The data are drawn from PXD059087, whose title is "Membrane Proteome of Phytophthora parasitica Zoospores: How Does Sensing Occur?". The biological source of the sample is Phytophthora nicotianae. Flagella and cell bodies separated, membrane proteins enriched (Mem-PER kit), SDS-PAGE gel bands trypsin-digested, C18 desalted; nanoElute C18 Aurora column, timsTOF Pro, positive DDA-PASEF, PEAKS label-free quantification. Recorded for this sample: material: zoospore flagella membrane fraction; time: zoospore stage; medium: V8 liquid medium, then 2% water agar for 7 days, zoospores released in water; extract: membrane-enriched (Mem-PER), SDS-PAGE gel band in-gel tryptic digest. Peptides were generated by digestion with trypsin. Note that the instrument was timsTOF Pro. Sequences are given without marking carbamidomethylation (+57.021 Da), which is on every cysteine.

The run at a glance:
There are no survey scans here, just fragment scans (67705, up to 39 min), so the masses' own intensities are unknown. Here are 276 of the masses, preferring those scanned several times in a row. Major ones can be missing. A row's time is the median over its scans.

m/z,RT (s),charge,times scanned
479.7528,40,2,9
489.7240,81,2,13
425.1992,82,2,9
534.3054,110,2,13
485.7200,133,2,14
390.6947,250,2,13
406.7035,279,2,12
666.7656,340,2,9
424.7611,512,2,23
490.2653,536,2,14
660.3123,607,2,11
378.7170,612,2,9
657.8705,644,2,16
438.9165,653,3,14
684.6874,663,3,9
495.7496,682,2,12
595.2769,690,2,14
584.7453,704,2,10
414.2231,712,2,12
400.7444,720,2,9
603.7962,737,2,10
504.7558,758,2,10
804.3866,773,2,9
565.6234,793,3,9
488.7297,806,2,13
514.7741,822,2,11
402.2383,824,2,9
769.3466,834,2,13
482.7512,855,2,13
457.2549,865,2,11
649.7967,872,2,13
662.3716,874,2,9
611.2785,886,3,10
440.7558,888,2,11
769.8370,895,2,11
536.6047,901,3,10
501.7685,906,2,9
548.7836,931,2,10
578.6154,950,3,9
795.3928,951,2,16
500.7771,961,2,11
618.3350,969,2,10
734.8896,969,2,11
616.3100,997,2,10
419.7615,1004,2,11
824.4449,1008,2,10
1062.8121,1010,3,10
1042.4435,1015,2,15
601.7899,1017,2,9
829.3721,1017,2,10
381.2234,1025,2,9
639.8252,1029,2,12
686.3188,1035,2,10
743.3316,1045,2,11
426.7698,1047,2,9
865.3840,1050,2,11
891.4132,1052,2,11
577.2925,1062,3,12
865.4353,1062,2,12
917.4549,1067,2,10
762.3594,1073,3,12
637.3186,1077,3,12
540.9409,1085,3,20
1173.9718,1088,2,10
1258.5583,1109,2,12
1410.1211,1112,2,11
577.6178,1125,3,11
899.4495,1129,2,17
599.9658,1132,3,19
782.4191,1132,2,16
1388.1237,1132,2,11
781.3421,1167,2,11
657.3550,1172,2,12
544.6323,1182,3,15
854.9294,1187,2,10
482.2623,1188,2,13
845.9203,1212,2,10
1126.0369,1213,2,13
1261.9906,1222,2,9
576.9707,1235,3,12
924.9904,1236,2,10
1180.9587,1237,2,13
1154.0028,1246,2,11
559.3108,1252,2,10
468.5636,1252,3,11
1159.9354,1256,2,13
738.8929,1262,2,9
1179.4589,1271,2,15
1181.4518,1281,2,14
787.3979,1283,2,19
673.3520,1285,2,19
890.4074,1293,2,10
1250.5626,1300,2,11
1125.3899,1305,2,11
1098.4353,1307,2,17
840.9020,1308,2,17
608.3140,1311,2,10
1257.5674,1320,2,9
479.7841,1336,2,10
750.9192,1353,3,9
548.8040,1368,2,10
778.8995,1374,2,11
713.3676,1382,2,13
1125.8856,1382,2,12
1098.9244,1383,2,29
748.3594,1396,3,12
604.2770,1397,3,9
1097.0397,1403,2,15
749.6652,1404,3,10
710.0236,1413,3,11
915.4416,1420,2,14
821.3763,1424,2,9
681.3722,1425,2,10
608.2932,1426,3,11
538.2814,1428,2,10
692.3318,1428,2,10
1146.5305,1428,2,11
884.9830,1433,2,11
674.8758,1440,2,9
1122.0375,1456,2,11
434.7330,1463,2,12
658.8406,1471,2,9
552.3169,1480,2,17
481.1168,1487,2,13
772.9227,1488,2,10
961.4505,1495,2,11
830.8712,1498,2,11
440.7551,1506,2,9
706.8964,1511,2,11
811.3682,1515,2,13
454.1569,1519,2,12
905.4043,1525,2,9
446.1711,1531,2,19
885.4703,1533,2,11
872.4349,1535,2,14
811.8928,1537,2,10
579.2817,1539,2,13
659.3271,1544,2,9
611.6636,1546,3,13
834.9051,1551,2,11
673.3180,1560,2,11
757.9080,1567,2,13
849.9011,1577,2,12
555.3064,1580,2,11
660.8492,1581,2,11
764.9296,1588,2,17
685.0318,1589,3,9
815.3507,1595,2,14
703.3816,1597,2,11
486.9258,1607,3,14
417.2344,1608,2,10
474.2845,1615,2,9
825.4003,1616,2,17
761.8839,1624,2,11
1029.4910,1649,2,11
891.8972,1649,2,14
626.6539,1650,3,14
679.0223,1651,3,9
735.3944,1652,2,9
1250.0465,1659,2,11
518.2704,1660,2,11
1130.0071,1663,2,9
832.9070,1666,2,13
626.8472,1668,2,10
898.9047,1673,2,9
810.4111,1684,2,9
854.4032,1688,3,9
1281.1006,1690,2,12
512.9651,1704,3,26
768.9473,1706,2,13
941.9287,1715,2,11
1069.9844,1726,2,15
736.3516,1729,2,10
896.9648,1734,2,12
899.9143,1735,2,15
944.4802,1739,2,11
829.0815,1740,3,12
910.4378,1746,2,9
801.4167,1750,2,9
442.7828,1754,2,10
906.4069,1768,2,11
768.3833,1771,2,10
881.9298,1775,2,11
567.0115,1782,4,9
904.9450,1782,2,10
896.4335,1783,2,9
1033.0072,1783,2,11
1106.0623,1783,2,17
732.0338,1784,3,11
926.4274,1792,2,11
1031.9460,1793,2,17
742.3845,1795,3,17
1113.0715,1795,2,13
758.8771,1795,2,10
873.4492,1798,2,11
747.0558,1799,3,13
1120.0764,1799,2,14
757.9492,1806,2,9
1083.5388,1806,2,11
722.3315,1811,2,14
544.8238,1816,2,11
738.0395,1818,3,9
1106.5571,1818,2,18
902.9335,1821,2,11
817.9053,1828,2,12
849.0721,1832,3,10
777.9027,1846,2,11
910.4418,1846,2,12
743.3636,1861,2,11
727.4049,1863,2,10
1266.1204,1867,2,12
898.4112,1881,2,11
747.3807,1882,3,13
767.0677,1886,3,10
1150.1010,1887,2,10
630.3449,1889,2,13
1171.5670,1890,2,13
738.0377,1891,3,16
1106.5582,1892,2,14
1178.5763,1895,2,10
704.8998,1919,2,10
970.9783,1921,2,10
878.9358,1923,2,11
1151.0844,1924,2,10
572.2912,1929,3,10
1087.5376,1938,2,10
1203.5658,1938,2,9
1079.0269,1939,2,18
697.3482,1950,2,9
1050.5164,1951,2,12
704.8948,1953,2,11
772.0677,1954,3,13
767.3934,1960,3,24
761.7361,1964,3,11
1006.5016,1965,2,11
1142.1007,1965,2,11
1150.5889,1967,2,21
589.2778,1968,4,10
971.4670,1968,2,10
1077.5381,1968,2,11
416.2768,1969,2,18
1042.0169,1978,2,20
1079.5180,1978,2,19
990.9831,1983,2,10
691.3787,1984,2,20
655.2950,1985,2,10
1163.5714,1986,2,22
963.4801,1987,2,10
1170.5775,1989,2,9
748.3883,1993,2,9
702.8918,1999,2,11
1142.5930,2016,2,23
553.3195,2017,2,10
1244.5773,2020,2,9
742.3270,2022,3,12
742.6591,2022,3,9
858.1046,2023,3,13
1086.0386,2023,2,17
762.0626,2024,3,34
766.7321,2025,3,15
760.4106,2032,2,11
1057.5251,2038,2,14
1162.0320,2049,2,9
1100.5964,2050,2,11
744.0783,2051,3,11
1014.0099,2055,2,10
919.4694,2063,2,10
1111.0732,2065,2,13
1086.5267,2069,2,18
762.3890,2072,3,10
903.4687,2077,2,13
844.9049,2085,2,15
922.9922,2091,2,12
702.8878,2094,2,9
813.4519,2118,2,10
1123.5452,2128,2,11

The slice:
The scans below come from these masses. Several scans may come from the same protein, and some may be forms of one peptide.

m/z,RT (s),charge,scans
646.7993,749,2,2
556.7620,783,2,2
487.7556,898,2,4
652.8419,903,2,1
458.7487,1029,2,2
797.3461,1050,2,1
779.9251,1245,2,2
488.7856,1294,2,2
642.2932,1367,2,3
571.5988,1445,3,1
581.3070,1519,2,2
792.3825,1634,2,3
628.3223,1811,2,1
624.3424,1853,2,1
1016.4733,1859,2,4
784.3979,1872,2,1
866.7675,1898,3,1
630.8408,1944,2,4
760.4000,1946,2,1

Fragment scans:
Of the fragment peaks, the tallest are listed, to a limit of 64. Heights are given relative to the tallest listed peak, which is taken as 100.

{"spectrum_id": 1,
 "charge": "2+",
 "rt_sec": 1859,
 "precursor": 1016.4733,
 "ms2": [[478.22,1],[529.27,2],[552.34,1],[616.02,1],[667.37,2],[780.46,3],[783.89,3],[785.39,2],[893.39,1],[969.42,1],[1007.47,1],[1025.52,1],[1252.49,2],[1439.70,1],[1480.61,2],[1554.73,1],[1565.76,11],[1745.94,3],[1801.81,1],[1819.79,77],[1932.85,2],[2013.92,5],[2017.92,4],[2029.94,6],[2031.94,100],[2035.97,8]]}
Ranking:
#1 VLPELDLDEDDSNVDESK | strong, 90%
Protein: Peptidase M28 domain-containing protein (L914_07647, W2NGH7)
Fragment matches: p (2031.94), y16 (1819.79), b7 (780.46), y17 (1932.85), b6 (667.37), y11 (1252.49), y13 (1480.61), y4 (478.22), p-H2O++ (1007.47), y8 (893.39), b5 (552.34), b14 (1554.73)

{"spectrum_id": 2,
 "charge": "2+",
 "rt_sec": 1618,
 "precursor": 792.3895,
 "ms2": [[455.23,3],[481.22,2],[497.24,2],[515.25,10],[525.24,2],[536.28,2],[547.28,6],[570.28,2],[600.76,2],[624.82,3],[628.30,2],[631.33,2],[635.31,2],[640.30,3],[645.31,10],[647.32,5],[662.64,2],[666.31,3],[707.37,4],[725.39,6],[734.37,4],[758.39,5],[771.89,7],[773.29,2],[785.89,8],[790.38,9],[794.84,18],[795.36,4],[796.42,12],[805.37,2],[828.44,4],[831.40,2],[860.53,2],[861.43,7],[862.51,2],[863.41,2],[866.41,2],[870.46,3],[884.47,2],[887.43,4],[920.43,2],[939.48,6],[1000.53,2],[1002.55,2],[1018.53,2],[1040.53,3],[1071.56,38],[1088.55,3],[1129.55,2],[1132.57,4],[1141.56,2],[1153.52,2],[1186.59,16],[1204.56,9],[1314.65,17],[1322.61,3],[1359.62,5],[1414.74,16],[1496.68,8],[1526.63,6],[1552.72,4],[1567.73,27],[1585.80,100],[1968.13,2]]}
Ranking:
#1 NPSGVELELPPM(ox)ER | strong, 90%
Protein: Peptidase M28 domain-containing protein (L914_07647, W2NGH7)
Fragment matches: y5 (645.31), b9 (939.48), y6 (758.39), y7 (887.43), b5 (455.23), y9 (1129.55), y8 (1000.53), b10-H2O (1018.53)

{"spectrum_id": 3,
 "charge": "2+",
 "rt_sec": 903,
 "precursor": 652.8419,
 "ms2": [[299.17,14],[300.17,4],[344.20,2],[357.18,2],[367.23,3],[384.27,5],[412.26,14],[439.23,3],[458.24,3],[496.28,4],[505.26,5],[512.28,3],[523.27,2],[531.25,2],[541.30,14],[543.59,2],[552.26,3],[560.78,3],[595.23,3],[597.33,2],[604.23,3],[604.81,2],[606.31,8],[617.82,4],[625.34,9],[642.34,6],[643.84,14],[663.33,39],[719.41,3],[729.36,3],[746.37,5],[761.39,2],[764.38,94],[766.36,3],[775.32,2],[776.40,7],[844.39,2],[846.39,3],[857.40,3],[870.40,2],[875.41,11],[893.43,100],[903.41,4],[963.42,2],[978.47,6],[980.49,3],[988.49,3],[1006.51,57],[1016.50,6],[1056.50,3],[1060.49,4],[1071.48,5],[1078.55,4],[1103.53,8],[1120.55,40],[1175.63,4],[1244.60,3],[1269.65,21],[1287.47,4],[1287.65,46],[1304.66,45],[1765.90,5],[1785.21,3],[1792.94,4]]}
Ranking:
#1 ALNLETGTTGEAK | very strong, 99%
Protein: NEDD8-activating enzyme E1 catalytic subunit (AM587_10013734, W2JC14)
Fragment matches: y9 (893.43), y8 (764.38), y10 (1006.51), y11 (1120.55), y7 (663.33), b5 (541.30), b3 (299.17), b4 (412.26), p-H2O++ (643.84), y9-H2O (875.41), y11-NH3 (1103.53), y6 (606.31), b6 (642.34), y8-H2O (746.37), y5 (505.26), y11-NH3++ (552.26), y10-H2O (988.49), y11++ (560.78), internal NLE (357.18)

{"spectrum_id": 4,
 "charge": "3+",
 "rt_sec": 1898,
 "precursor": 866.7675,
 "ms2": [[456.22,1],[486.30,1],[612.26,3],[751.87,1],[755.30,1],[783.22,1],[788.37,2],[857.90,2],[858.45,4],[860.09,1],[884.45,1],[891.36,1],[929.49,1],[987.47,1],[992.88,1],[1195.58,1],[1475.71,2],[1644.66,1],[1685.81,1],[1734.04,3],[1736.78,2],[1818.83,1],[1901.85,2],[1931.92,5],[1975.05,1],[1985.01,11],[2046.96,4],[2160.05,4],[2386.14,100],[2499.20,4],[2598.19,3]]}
Relative to scan 1, the neutral mass is about 566.35 Da heavier. Shifted by that mass: scan 1's y11 to 1818.83 (y16 here), y13 to 2046.96 (y18 here), y16 to 2386.14 (y21 here), y17 to 2499.20 (y22 here).
Ranking:
#1 VLPELDLDEDDSNVDESKVPLTR | strong, 90%
Protein: Peptidase M28 domain-containing protein (L914_07647, W2NGH7)
Fragment matches: y21 (2386.14), y17 (1931.92), y19 (2160.05), y22 (2499.20), y18 (2046.96), y16 (1818.83), y4 (486.30), y15-H2O (1685.81)

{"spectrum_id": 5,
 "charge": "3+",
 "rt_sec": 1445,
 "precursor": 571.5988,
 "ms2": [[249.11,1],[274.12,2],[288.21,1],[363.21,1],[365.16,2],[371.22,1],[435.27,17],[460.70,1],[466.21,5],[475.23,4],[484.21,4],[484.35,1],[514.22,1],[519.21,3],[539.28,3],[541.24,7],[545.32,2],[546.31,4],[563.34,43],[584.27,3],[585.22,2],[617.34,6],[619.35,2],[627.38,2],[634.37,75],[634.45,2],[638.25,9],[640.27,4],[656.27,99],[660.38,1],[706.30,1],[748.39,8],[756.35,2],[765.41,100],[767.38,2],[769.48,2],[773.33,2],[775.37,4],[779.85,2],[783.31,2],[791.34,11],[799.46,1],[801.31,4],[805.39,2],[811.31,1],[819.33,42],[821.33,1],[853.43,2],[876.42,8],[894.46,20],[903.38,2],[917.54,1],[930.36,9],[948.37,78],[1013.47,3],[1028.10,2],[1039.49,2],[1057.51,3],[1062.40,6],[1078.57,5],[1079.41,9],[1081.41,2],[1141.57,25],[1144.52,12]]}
Ranking:
#1 HTGSTGDYEMAQFIR | very strong, 99%
Protein: Peptidase M28 domain-containing protein (L914_07647, W2NGH7)
Fragment matches: y6 (765.41), b7 (656.27), b9 (948.37), y5 (634.37), y4 (563.34), b8 (819.33), y7 (894.46), y3 (435.27), a8 (791.34), b9-H2O (930.36), b10 (1079.41), b7-H2O (638.25), y6-NH3 (748.39), b6 (541.24), y5-NH3 (617.34), b5-H2O (466.21), y4-NH3 (546.31), b5 (484.21), b8-H2O (801.31), y4-H2O (545.32), y14-NH3++ (779.85), b4-H2O (365.16)

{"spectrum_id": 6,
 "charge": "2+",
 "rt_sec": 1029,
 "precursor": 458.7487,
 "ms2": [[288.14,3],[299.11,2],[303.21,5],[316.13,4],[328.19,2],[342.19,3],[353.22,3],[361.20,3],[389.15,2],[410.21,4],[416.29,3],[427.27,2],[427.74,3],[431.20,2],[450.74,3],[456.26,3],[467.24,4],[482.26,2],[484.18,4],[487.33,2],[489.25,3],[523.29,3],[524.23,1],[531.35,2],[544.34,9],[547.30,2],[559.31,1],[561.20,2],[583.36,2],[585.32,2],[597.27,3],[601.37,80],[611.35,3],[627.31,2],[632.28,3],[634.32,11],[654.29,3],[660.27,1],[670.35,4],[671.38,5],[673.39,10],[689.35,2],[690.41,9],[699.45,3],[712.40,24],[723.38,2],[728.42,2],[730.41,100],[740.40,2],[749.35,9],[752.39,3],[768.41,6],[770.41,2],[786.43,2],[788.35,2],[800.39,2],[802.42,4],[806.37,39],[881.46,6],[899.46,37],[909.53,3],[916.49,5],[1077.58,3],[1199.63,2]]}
Ranking:
#1 WEGGALGVK | very strong, 99%
Protein: Peptidase M28 domain-containing protein (L914_07647, W2NGH7)
Fragment matches: y8 (730.41), y7 (601.37), y8-H2O (712.40), y6 (544.34), y3 (303.21), p (916.49), b2 (316.13), y4 (416.29), a2 (288.14)

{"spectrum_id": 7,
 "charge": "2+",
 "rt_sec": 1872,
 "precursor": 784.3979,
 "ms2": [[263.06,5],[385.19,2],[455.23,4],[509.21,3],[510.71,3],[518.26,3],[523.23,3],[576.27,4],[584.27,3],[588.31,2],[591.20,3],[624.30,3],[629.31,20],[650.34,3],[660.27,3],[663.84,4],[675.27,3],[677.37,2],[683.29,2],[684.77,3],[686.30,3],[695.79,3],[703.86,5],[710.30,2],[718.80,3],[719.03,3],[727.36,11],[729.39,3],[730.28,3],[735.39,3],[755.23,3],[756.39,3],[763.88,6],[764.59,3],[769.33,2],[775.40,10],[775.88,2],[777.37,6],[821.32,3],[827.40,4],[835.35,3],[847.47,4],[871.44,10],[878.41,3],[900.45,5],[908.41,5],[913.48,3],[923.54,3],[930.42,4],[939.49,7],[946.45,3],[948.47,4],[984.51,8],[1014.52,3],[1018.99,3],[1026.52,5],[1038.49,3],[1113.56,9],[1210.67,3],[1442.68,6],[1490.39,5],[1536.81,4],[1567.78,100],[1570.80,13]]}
Against scan 2, the neutral mass is about 15.98 Da lighter. Recurring here: scan 2's b5 and b9. Moved by the same mass: scan 2's y7 to 871.44, y9 to 1113.56.
Ranking:
#1 NPSGVELELPPMER | strong, 90%
Protein: Peptidase M28 domain-containing protein (L914_07647, W2NGH7)
Fragment matches: p (1567.78), y5 (629.31), y13++ (727.36), p-H2O++ (775.40), y7 (871.44), y9 (1113.56), y8 (984.51), b9 (939.49), b5 (455.23), b6 (584.27), p-NH3++ (775.88)

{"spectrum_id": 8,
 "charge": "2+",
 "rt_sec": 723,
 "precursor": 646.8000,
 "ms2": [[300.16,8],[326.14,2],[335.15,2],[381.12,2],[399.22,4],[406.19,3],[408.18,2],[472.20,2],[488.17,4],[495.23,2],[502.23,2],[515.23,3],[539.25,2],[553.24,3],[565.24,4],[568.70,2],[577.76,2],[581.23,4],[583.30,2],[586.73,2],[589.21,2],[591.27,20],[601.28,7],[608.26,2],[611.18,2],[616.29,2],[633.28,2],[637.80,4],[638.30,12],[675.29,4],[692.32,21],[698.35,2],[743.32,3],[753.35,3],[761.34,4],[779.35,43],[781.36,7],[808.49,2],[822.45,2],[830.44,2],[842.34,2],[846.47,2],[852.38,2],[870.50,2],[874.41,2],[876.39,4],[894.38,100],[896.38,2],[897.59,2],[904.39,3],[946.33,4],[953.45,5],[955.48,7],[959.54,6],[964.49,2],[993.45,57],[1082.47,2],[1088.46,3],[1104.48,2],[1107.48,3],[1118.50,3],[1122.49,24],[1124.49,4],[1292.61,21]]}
Ranking:
#1 GLEVDSTNAACR | very strong, 99%
Protein: NEDD8-activating enzyme E1 catalytic subunit (AM587_10013734, W2JC14)
Fragment matches: y8 (894.38), y9 (993.45), y7 (779.35), y10 (1122.49), y6 (692.32), y5 (591.27), b3 (300.16), b6 (601.28), y7-H2O (761.34), p-H2O++ (637.80), y6-NH3 (675.29), b4 (399.22), y10-NH3++ (553.24), y3 (406.19), y2 (335.15), y10-H2O (1104.48)

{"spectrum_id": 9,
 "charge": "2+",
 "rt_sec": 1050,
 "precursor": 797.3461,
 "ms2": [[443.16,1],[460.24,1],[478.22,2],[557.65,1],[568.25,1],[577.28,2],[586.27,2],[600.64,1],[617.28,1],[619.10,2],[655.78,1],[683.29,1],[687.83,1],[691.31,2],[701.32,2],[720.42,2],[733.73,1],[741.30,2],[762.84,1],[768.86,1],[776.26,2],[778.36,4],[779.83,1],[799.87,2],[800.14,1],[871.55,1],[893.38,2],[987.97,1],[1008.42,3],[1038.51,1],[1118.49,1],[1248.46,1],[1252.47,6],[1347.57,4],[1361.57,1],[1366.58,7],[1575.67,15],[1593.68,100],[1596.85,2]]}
Compared with scan 1, the neutral mass is about 438.25 Da lighter. Shared peaks include scan 1's y4, y8 and y11.
Ranking:
#1 LDLDEDDSNVDESK | strong, 90%
Protein: Peptidase M28 domain-containing protein (L914_07647, W2NGH7)
Fragment matches: p (1593.68), y11 (1252.47), y7 (778.36), y12-H2O (1347.57), y9 (1008.42), y8 (893.38), y5 (577.28), y4 (478.22), b5 (586.27), b5-H2O (568.25), y12++ (683.29)

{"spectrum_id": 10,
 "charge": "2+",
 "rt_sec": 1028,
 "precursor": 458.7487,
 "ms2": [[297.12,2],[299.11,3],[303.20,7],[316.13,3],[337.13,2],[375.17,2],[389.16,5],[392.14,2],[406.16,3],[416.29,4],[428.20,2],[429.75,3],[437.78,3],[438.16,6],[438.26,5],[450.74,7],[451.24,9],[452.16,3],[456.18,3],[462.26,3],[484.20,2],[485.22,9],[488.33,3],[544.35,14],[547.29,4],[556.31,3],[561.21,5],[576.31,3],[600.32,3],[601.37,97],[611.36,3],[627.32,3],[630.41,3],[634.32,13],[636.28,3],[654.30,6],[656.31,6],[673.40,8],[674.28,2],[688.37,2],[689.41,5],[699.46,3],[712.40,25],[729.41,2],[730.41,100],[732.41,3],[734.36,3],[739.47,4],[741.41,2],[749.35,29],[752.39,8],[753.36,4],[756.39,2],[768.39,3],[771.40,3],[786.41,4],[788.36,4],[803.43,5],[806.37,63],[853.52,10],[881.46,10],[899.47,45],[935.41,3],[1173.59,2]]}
Same precursor as scan 6 and at about the same time. Shared peaks include that scan's b2, y3, y4, y6, y7 and y8.
Ranking:
#1 WEGGALGVK | very strong, 99%
Protein: Peptidase M28 domain-containing protein (L914_07647, W2NGH7)
Fragment matches: y8 (730.41), y7 (601.37), y8-H2O (712.40), y6 (544.35), y3 (303.20), y4 (416.29), b2 (316.13)

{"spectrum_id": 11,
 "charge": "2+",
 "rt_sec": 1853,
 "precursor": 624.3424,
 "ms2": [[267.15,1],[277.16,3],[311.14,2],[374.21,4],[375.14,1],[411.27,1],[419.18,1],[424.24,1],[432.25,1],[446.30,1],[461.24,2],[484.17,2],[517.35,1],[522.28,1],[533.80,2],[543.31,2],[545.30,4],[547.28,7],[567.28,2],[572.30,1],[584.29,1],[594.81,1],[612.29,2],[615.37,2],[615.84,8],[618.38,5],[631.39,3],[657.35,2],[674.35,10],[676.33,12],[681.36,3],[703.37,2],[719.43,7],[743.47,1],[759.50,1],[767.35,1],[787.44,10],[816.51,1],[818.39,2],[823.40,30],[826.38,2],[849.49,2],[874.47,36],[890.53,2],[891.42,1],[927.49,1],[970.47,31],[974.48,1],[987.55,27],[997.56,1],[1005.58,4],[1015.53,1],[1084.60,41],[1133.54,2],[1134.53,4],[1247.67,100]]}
Ranking:
#1 YPLSLEDAIAR | very strong, 99%
Protein: Serine protease (AM588_10002031, A0A0W8CYC0)
Fragment matches: p (1247.67), y10 (1084.60), y8 (874.47), y9 (987.55), y6 (674.35), y7 (787.44), b3 (374.21), y5 (545.30), y10-H2O++ (533.80), b4 (461.24), b7 (818.39), b6 (703.37)
Probable second peptide in the scan: IYFFESDVAR/2 at m/z 623.81, with b2 (277.16), y5 (547.28), y6 (676.33), y7 (823.40), y8 (970.47), y9 (1133.54)

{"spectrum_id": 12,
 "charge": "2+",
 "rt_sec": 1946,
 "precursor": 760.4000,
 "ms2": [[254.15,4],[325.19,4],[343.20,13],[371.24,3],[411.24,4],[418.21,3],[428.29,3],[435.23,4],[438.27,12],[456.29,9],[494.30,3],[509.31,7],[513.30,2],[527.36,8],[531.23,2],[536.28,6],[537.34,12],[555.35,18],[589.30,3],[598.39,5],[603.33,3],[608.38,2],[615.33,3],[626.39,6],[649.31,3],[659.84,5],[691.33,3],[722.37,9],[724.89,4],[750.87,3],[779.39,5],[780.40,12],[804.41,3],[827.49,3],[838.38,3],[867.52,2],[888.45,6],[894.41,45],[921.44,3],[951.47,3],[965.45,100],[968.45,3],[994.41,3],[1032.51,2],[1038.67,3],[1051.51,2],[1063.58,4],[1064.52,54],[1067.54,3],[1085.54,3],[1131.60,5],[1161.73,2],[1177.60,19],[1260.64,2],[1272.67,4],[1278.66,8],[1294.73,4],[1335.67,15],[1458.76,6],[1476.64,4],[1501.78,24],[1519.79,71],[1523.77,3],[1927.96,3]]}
Ranking:
#1 ALGTLVAN(deam)GWTPYR | very strong, 99%
Protein: Peptidase M28 domain-containing protein (L914_07647, W2NGH7)
Fragment matches: y8 (965.45), p (1519.79), y9 (1064.52), y7 (894.41), y10 (1177.60), b6 (555.35), y12 (1335.67), b4 (343.20), b6-H2O (537.34), b5-H2O (438.27), b5 (456.29), y5 (722.37), a6 (527.36), y11 (1278.66), b7 (626.39), y4 (536.28), y12-NH3++ (659.84), y6 (779.39), a7 (598.39), y13++ (724.89), y3 (435.23), y3-NH3 (418.21), a5 (428.29), b11 (1085.54), b11-H2O (1067.54), y10++ (589.30), b7-H2O (608.38), y11-H2O (1260.64)

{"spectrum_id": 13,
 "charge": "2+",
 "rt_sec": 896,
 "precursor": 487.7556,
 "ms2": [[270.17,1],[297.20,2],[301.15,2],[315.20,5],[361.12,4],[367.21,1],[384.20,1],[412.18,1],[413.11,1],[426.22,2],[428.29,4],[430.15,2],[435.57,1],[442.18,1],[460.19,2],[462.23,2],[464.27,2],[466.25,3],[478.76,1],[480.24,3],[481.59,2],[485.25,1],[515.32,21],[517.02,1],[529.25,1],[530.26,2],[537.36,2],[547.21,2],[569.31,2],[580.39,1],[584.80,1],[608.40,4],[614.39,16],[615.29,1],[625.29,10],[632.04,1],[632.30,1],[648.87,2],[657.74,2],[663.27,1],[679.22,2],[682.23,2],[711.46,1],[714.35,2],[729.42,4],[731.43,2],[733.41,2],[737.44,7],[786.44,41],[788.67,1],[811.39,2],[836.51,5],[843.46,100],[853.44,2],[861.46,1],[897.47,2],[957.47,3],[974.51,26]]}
Ranking:
#1 MGGDVSLPAK | very strong, 99%
Protein: Peptidase M28 domain-containing protein (L914_07647, W2NGH7)
Fragment matches: y9 (843.46), y8 (786.44), y5 (515.32), y6 (614.39), y3 (315.20), b4 (361.12), y4 (428.29), y7 (729.42), b5 (460.19), y3-H2O (297.20), b6 (547.21), p-H2O++ (478.76), b5-H2O (442.18)

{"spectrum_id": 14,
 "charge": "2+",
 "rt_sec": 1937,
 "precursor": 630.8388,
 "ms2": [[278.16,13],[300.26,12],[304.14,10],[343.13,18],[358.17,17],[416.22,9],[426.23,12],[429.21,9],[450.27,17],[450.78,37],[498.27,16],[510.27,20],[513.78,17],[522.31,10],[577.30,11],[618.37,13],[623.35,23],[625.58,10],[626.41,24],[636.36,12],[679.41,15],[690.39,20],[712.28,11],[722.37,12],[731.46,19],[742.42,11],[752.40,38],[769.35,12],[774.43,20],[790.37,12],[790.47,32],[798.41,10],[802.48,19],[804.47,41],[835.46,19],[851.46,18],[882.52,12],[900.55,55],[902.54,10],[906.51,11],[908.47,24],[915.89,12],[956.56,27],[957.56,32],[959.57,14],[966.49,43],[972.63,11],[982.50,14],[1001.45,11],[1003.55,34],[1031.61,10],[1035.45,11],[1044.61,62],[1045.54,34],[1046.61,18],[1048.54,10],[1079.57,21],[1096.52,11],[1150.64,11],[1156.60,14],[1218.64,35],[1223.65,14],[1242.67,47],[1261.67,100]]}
Ranking: not identified

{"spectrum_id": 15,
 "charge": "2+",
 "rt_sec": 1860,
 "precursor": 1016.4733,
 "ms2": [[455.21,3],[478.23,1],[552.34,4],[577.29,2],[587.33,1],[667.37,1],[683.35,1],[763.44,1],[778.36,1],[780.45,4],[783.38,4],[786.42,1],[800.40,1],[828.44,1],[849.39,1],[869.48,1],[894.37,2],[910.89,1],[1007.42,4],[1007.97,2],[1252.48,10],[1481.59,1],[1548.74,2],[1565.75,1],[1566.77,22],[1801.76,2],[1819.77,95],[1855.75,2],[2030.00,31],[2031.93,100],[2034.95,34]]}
Same precursor as scan 1 and at about the same time. Recurring here: that scan's b5, b6, b7, y11 and y16.
Ranking:
#1 VLPELDLDEDDSNVDESK | strong, 90%
Protein: Peptidase M28 domain-containing protein (L914_07647, W2NGH7)
Fragment matches: p (2031.93), y16 (1819.77), y11 (1252.48), b5 (552.34), b7 (780.45), internal PELD (455.21), y16-H2O (1801.76), y5 (577.29), p-NH3++ (1007.97), y7 (778.36), b6 (667.37)

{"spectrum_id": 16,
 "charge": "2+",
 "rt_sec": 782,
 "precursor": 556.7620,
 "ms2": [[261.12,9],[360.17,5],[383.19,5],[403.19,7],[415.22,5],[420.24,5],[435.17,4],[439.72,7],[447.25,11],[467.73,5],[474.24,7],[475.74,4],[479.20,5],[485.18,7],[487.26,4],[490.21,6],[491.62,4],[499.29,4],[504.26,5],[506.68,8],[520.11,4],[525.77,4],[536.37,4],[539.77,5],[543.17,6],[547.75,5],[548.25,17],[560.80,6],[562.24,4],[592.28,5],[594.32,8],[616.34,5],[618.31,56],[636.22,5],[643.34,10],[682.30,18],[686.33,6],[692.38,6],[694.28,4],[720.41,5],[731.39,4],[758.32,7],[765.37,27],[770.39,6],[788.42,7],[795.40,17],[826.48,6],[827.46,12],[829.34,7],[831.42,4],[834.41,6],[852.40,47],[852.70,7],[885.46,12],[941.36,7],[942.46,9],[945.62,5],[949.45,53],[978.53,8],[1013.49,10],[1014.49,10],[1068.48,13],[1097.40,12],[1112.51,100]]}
Ranking:
#1 YPSFGSGNAGR | very strong, 99%
Protein: Peptidase M28 domain-containing protein (L914_07647, W2NGH7)
Fragment matches: y7 (618.31), y10 (949.45), y9 (852.40), y8 (765.37), p-NH3++ (548.25), b2 (261.12), y5 (474.24), p-H2O++ (547.75), y8++ (383.19)

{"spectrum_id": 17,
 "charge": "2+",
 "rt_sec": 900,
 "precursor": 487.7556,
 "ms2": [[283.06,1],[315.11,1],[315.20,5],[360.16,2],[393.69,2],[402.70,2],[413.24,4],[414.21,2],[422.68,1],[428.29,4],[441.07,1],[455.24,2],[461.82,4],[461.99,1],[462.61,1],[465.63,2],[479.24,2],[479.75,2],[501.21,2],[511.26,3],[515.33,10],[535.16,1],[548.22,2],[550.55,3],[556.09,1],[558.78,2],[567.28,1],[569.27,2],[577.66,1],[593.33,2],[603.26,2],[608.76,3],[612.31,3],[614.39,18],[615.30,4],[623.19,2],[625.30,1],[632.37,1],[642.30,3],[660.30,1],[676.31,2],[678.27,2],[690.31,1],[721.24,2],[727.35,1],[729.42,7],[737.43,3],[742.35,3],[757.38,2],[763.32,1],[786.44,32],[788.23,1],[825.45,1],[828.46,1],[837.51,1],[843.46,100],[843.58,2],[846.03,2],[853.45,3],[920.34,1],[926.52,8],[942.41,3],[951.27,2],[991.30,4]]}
Same precursor as scan 13 and at about the same time. The peaks in common include scan 13's y3, y4, y5, y6, y7, y8 and y9.
Ranking:
#1 MGGDVSLPAK | very strong, 99%
Protein: Peptidase M28 domain-containing protein (L914_07647, W2NGH7)
Fragment matches: y9 (843.46), y8 (786.44), y6 (614.39), y5 (515.33), y7 (729.42), y3 (315.20), y4 (428.29), b7-H2O (642.30), p-NH3++ (479.24), y9-H2O (825.45)

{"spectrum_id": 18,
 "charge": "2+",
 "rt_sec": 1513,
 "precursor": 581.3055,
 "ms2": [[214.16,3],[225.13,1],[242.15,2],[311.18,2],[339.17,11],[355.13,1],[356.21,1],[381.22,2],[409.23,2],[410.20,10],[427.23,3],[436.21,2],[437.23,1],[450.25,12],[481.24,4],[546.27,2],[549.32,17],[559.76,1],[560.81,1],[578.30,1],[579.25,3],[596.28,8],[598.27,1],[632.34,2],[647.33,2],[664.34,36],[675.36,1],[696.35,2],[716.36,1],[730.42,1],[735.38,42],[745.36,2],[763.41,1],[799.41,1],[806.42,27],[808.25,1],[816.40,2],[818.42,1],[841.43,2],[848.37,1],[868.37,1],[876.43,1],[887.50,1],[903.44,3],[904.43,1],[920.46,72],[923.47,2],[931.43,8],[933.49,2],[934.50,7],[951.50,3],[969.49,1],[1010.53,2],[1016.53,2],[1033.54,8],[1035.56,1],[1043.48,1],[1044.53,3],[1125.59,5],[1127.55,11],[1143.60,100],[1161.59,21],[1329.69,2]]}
Ranking:
#1 QINAADVFGAR | very strong, 99%
Protein: Peptidase M28 domain-containing protein (L914_07647, W2NGH7)
Fragment matches: y9 (920.46), y7 (735.38), y6 (664.34), y8 (806.42), y5 (549.32), y4 (450.25), b3-NH3 (339.17), b4-NH3 (410.20), b6-NH3 (596.28), y10 (1033.54), b5-NH3 (481.24), y9-NH3 (903.44), b4 (427.23), b8-H2O (841.43), y10-NH3 (1016.53), y6-NH3 (647.33), b2 (242.15), b10-H2O (969.49)

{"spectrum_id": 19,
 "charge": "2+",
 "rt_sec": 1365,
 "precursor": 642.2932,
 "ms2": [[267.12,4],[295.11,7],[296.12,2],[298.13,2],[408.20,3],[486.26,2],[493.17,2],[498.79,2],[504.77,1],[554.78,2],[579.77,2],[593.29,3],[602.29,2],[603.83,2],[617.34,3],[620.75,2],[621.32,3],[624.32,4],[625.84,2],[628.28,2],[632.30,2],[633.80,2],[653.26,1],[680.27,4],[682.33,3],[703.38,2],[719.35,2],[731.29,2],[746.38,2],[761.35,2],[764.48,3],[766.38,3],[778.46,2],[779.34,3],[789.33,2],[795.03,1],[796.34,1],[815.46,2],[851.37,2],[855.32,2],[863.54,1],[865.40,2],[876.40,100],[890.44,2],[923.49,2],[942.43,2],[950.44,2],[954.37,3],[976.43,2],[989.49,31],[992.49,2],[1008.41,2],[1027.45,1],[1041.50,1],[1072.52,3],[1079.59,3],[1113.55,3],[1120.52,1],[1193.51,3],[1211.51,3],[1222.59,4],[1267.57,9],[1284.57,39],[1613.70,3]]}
Ranking:
#1 YMLPVDDDTSK | very strong, 99%
Protein: Peptidase M28 domain-containing protein (L914_07647, W2NGH7)
Fragment matches: y8 (876.40), y9 (989.49), b2 (295.11), y6 (680.27), a2 (267.12), b3 (408.20), y7 (779.34), b6 (719.35), y10 (1120.52)

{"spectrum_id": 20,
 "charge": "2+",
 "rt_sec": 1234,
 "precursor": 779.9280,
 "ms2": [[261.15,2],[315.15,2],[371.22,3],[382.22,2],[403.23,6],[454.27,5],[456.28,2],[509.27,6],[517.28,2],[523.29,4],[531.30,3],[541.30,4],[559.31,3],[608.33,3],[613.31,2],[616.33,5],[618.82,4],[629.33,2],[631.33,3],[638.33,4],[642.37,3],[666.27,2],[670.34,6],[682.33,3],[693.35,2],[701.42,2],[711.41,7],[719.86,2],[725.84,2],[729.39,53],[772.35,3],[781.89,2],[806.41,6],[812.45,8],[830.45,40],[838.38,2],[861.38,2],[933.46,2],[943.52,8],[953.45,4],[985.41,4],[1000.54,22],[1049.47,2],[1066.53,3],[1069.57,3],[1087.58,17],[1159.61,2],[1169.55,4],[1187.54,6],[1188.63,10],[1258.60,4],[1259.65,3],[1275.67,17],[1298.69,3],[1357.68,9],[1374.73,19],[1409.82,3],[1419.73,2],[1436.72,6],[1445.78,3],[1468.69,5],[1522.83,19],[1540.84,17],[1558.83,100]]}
Ranking:
#1 LAVSTSGLTPTQAANK | very strong, 99%
Protein: Serine protease (AM588_10002031, A0A0W8CYC0)
Fragment matches: y7 (729.39), y10 (1000.54), y14 (1374.73), y11 (1087.58), y13 (1275.67), y12 (1188.63), y14-NH3 (1357.68), y9 (943.52), b9-H2O (812.45), b8-H2O (711.41), y4 (403.23), b7 (616.33), b5-H2O (454.27), b6-H2O (541.30), y13++ (638.33), y5 (531.30), y11-H2O (1069.57), b6 (559.31), y15 (1445.78), b14 (1298.69), y2 (261.15), y13-H2O++ (629.33)

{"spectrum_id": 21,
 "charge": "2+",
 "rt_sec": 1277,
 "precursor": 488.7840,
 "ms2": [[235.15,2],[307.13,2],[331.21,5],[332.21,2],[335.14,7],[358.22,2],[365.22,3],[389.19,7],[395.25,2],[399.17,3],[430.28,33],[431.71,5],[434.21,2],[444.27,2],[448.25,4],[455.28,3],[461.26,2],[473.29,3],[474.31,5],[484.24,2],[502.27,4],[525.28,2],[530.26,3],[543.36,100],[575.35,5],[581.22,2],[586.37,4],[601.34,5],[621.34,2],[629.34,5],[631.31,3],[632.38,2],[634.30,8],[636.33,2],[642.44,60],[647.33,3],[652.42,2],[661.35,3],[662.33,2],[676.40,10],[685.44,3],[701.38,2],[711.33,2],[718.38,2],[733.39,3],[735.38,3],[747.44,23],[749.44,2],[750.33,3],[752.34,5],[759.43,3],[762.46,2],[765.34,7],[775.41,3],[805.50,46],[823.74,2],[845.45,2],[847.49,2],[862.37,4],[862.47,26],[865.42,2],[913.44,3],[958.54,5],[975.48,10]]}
Ranking:
#1 GNYVLVVGR | very strong, 99%
Protein: Serine protease (AM588_10002031, A0A0W8CYC0)
Fragment matches: y5 (543.36), y6 (642.44), y7 (805.50), y4 (430.28), b3 (335.14), b6-NH3 (629.34), y3 (331.21), b5-NH3 (530.26), b4 (434.21)

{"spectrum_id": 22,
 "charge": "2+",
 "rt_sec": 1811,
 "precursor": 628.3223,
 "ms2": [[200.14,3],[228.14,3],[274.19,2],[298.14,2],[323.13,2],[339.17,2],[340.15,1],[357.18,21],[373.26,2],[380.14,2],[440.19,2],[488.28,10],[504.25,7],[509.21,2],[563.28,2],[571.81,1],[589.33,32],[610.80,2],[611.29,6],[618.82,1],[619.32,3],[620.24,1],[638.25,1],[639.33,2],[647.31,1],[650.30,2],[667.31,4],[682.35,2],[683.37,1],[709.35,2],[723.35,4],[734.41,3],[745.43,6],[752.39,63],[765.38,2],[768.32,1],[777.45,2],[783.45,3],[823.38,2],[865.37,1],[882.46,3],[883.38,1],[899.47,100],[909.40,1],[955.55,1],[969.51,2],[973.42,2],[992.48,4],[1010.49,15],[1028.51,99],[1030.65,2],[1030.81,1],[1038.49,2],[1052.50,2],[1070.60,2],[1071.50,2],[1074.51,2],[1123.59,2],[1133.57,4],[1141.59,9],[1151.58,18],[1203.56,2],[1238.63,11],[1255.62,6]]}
Ranking:
#1 NLEFYTDVVR | very strong, 99%
Protein: Peptidase M28 domain-containing protein (L914_07647, W2NGH7)
Fragment matches: y7 (899.47), y8 (1028.51), y6 (752.39), y5 (589.33), b3 (357.18), y8-H2O (1010.49), y4 (488.28), y9 (1141.59), b4 (504.25), b5 (667.31), p-H2O++ (619.32), a2 (200.14), y3 (373.26), y9-H2O (1123.59), b3-H2O (339.17), internal EFY (440.19), y2 (274.19), internal YTD (380.14), b7 (883.38), b7-H2O (865.37), b3-NH3 (340.15)

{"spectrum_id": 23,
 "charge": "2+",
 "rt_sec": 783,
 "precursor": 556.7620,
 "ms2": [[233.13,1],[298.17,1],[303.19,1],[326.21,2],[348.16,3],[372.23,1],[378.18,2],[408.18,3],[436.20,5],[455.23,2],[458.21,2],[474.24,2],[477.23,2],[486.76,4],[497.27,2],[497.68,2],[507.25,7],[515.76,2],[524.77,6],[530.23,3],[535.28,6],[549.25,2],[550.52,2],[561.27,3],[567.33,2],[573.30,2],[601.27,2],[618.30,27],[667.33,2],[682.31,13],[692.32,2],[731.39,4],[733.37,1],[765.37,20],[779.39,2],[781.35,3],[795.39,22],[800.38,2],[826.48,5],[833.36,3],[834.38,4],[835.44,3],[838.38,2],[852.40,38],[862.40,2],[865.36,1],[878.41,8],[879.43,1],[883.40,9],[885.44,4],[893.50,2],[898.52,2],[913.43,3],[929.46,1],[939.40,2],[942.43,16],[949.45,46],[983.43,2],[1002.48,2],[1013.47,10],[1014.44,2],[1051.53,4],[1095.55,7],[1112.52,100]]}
Same precursor as scan 16 and at about the same time. Shared peaks include scan 16's y5, y7, y8, y9 and y10.
Ranking:
#1 YPSFGSGNAGR | very strong, 99%
Protein: Peptidase M28 domain-containing protein (L914_07647, W2NGH7)
Fragment matches: p (1112.52), y10 (949.45), y9 (852.40), y7 (618.30), y8 (765.37), y6 (561.27), b3 (348.16), y5 (474.24), y7-NH3 (601.27), a2 (233.13)

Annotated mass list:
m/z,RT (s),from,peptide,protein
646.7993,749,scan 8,GLEVDSTNAACR,NEDD8-activating enzyme E1 catalytic subunit (W2JC14)
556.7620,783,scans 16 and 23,YPSFGSGNAGR,Peptidase M28 domain-containing protein (W2NGH7)
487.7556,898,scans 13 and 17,MGGDVSLPAK,Peptidase M28 domain-containing protein (W2NGH7)
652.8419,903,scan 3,ALNLETGTTGEAK,NEDD8-activating enzyme E1 catalytic subunit (W2JC14)
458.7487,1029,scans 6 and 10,WEGGALGVK,Peptidase M28 domain-containing protein (W2NGH7)
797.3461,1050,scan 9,LDLDEDDSNVDESK,Peptidase M28 domain-containing protein (W2NGH7)
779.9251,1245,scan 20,LAVSTSGLTPTQAANK,Serine protease (A0A0W8CYC0)
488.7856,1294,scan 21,GNYVLVVGR,Serine protease (A0A0W8CYC0)
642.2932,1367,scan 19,YMLPVDDDTSK,Peptidase M28 domain-containing protein (W2NGH7)
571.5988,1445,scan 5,HTGSTGDYEMAQFIR,Peptidase M28 domain-containing protein (W2NGH7)
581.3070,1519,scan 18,QINAADVFGAR,Peptidase M28 domain-containing protein (W2NGH7)
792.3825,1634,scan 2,NPSGVELELPPM(ox)ER,Peptidase M28 domain-containing protein (W2NGH7)
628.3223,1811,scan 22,NLEFYTDVVR,Peptidase M28 domain-containing protein (W2NGH7)
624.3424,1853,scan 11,YPLSLEDAIAR,Serine protease (A0A0W8CYC0)
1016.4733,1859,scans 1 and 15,VLPELDLDEDDSNVDESK,Peptidase M28 domain-containing protein (W2NGH7)
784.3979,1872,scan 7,NPSGVELELPPMER,Peptidase M28 domain-containing protein (W2NGH7)
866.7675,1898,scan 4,VLPELDLDEDDSNVDESKVPLTR,Peptidase M28 domain-containing protein (W2NGH7)
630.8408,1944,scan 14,unknown,-
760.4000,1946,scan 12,ALGTLVAN(deam)GWTPYR,Peptidase M28 domain-containing protein (W2NGH7)

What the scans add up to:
- Scans 1, 2, 4, 5, 6, 7, 9, 10, 12, 13, 15, 16, 17, 18, 19, 22 and 23: 12 peptides of Peptidase M28 domain-containing protein (L914_07647, W2NGH7). These scans cover residues 18-40, 118-142, 256-265, 383-413, 480-493, 517-527 and 633-646 of its 868 residues.
- Scans 3 and 8: 2 peptides of NEDD8-activating enzyme E1 catalytic subunit (AM587_10013734, W2JC14). These scans cover residues 72-84 and 251-262 of its 424 residues.
- Scans 11, 20 and 21: 3 peptides of Serine protease (AM588_10002031, A0A0W8CYC0). These scans cover residues 547-562 and 737-756 of its 813 residues.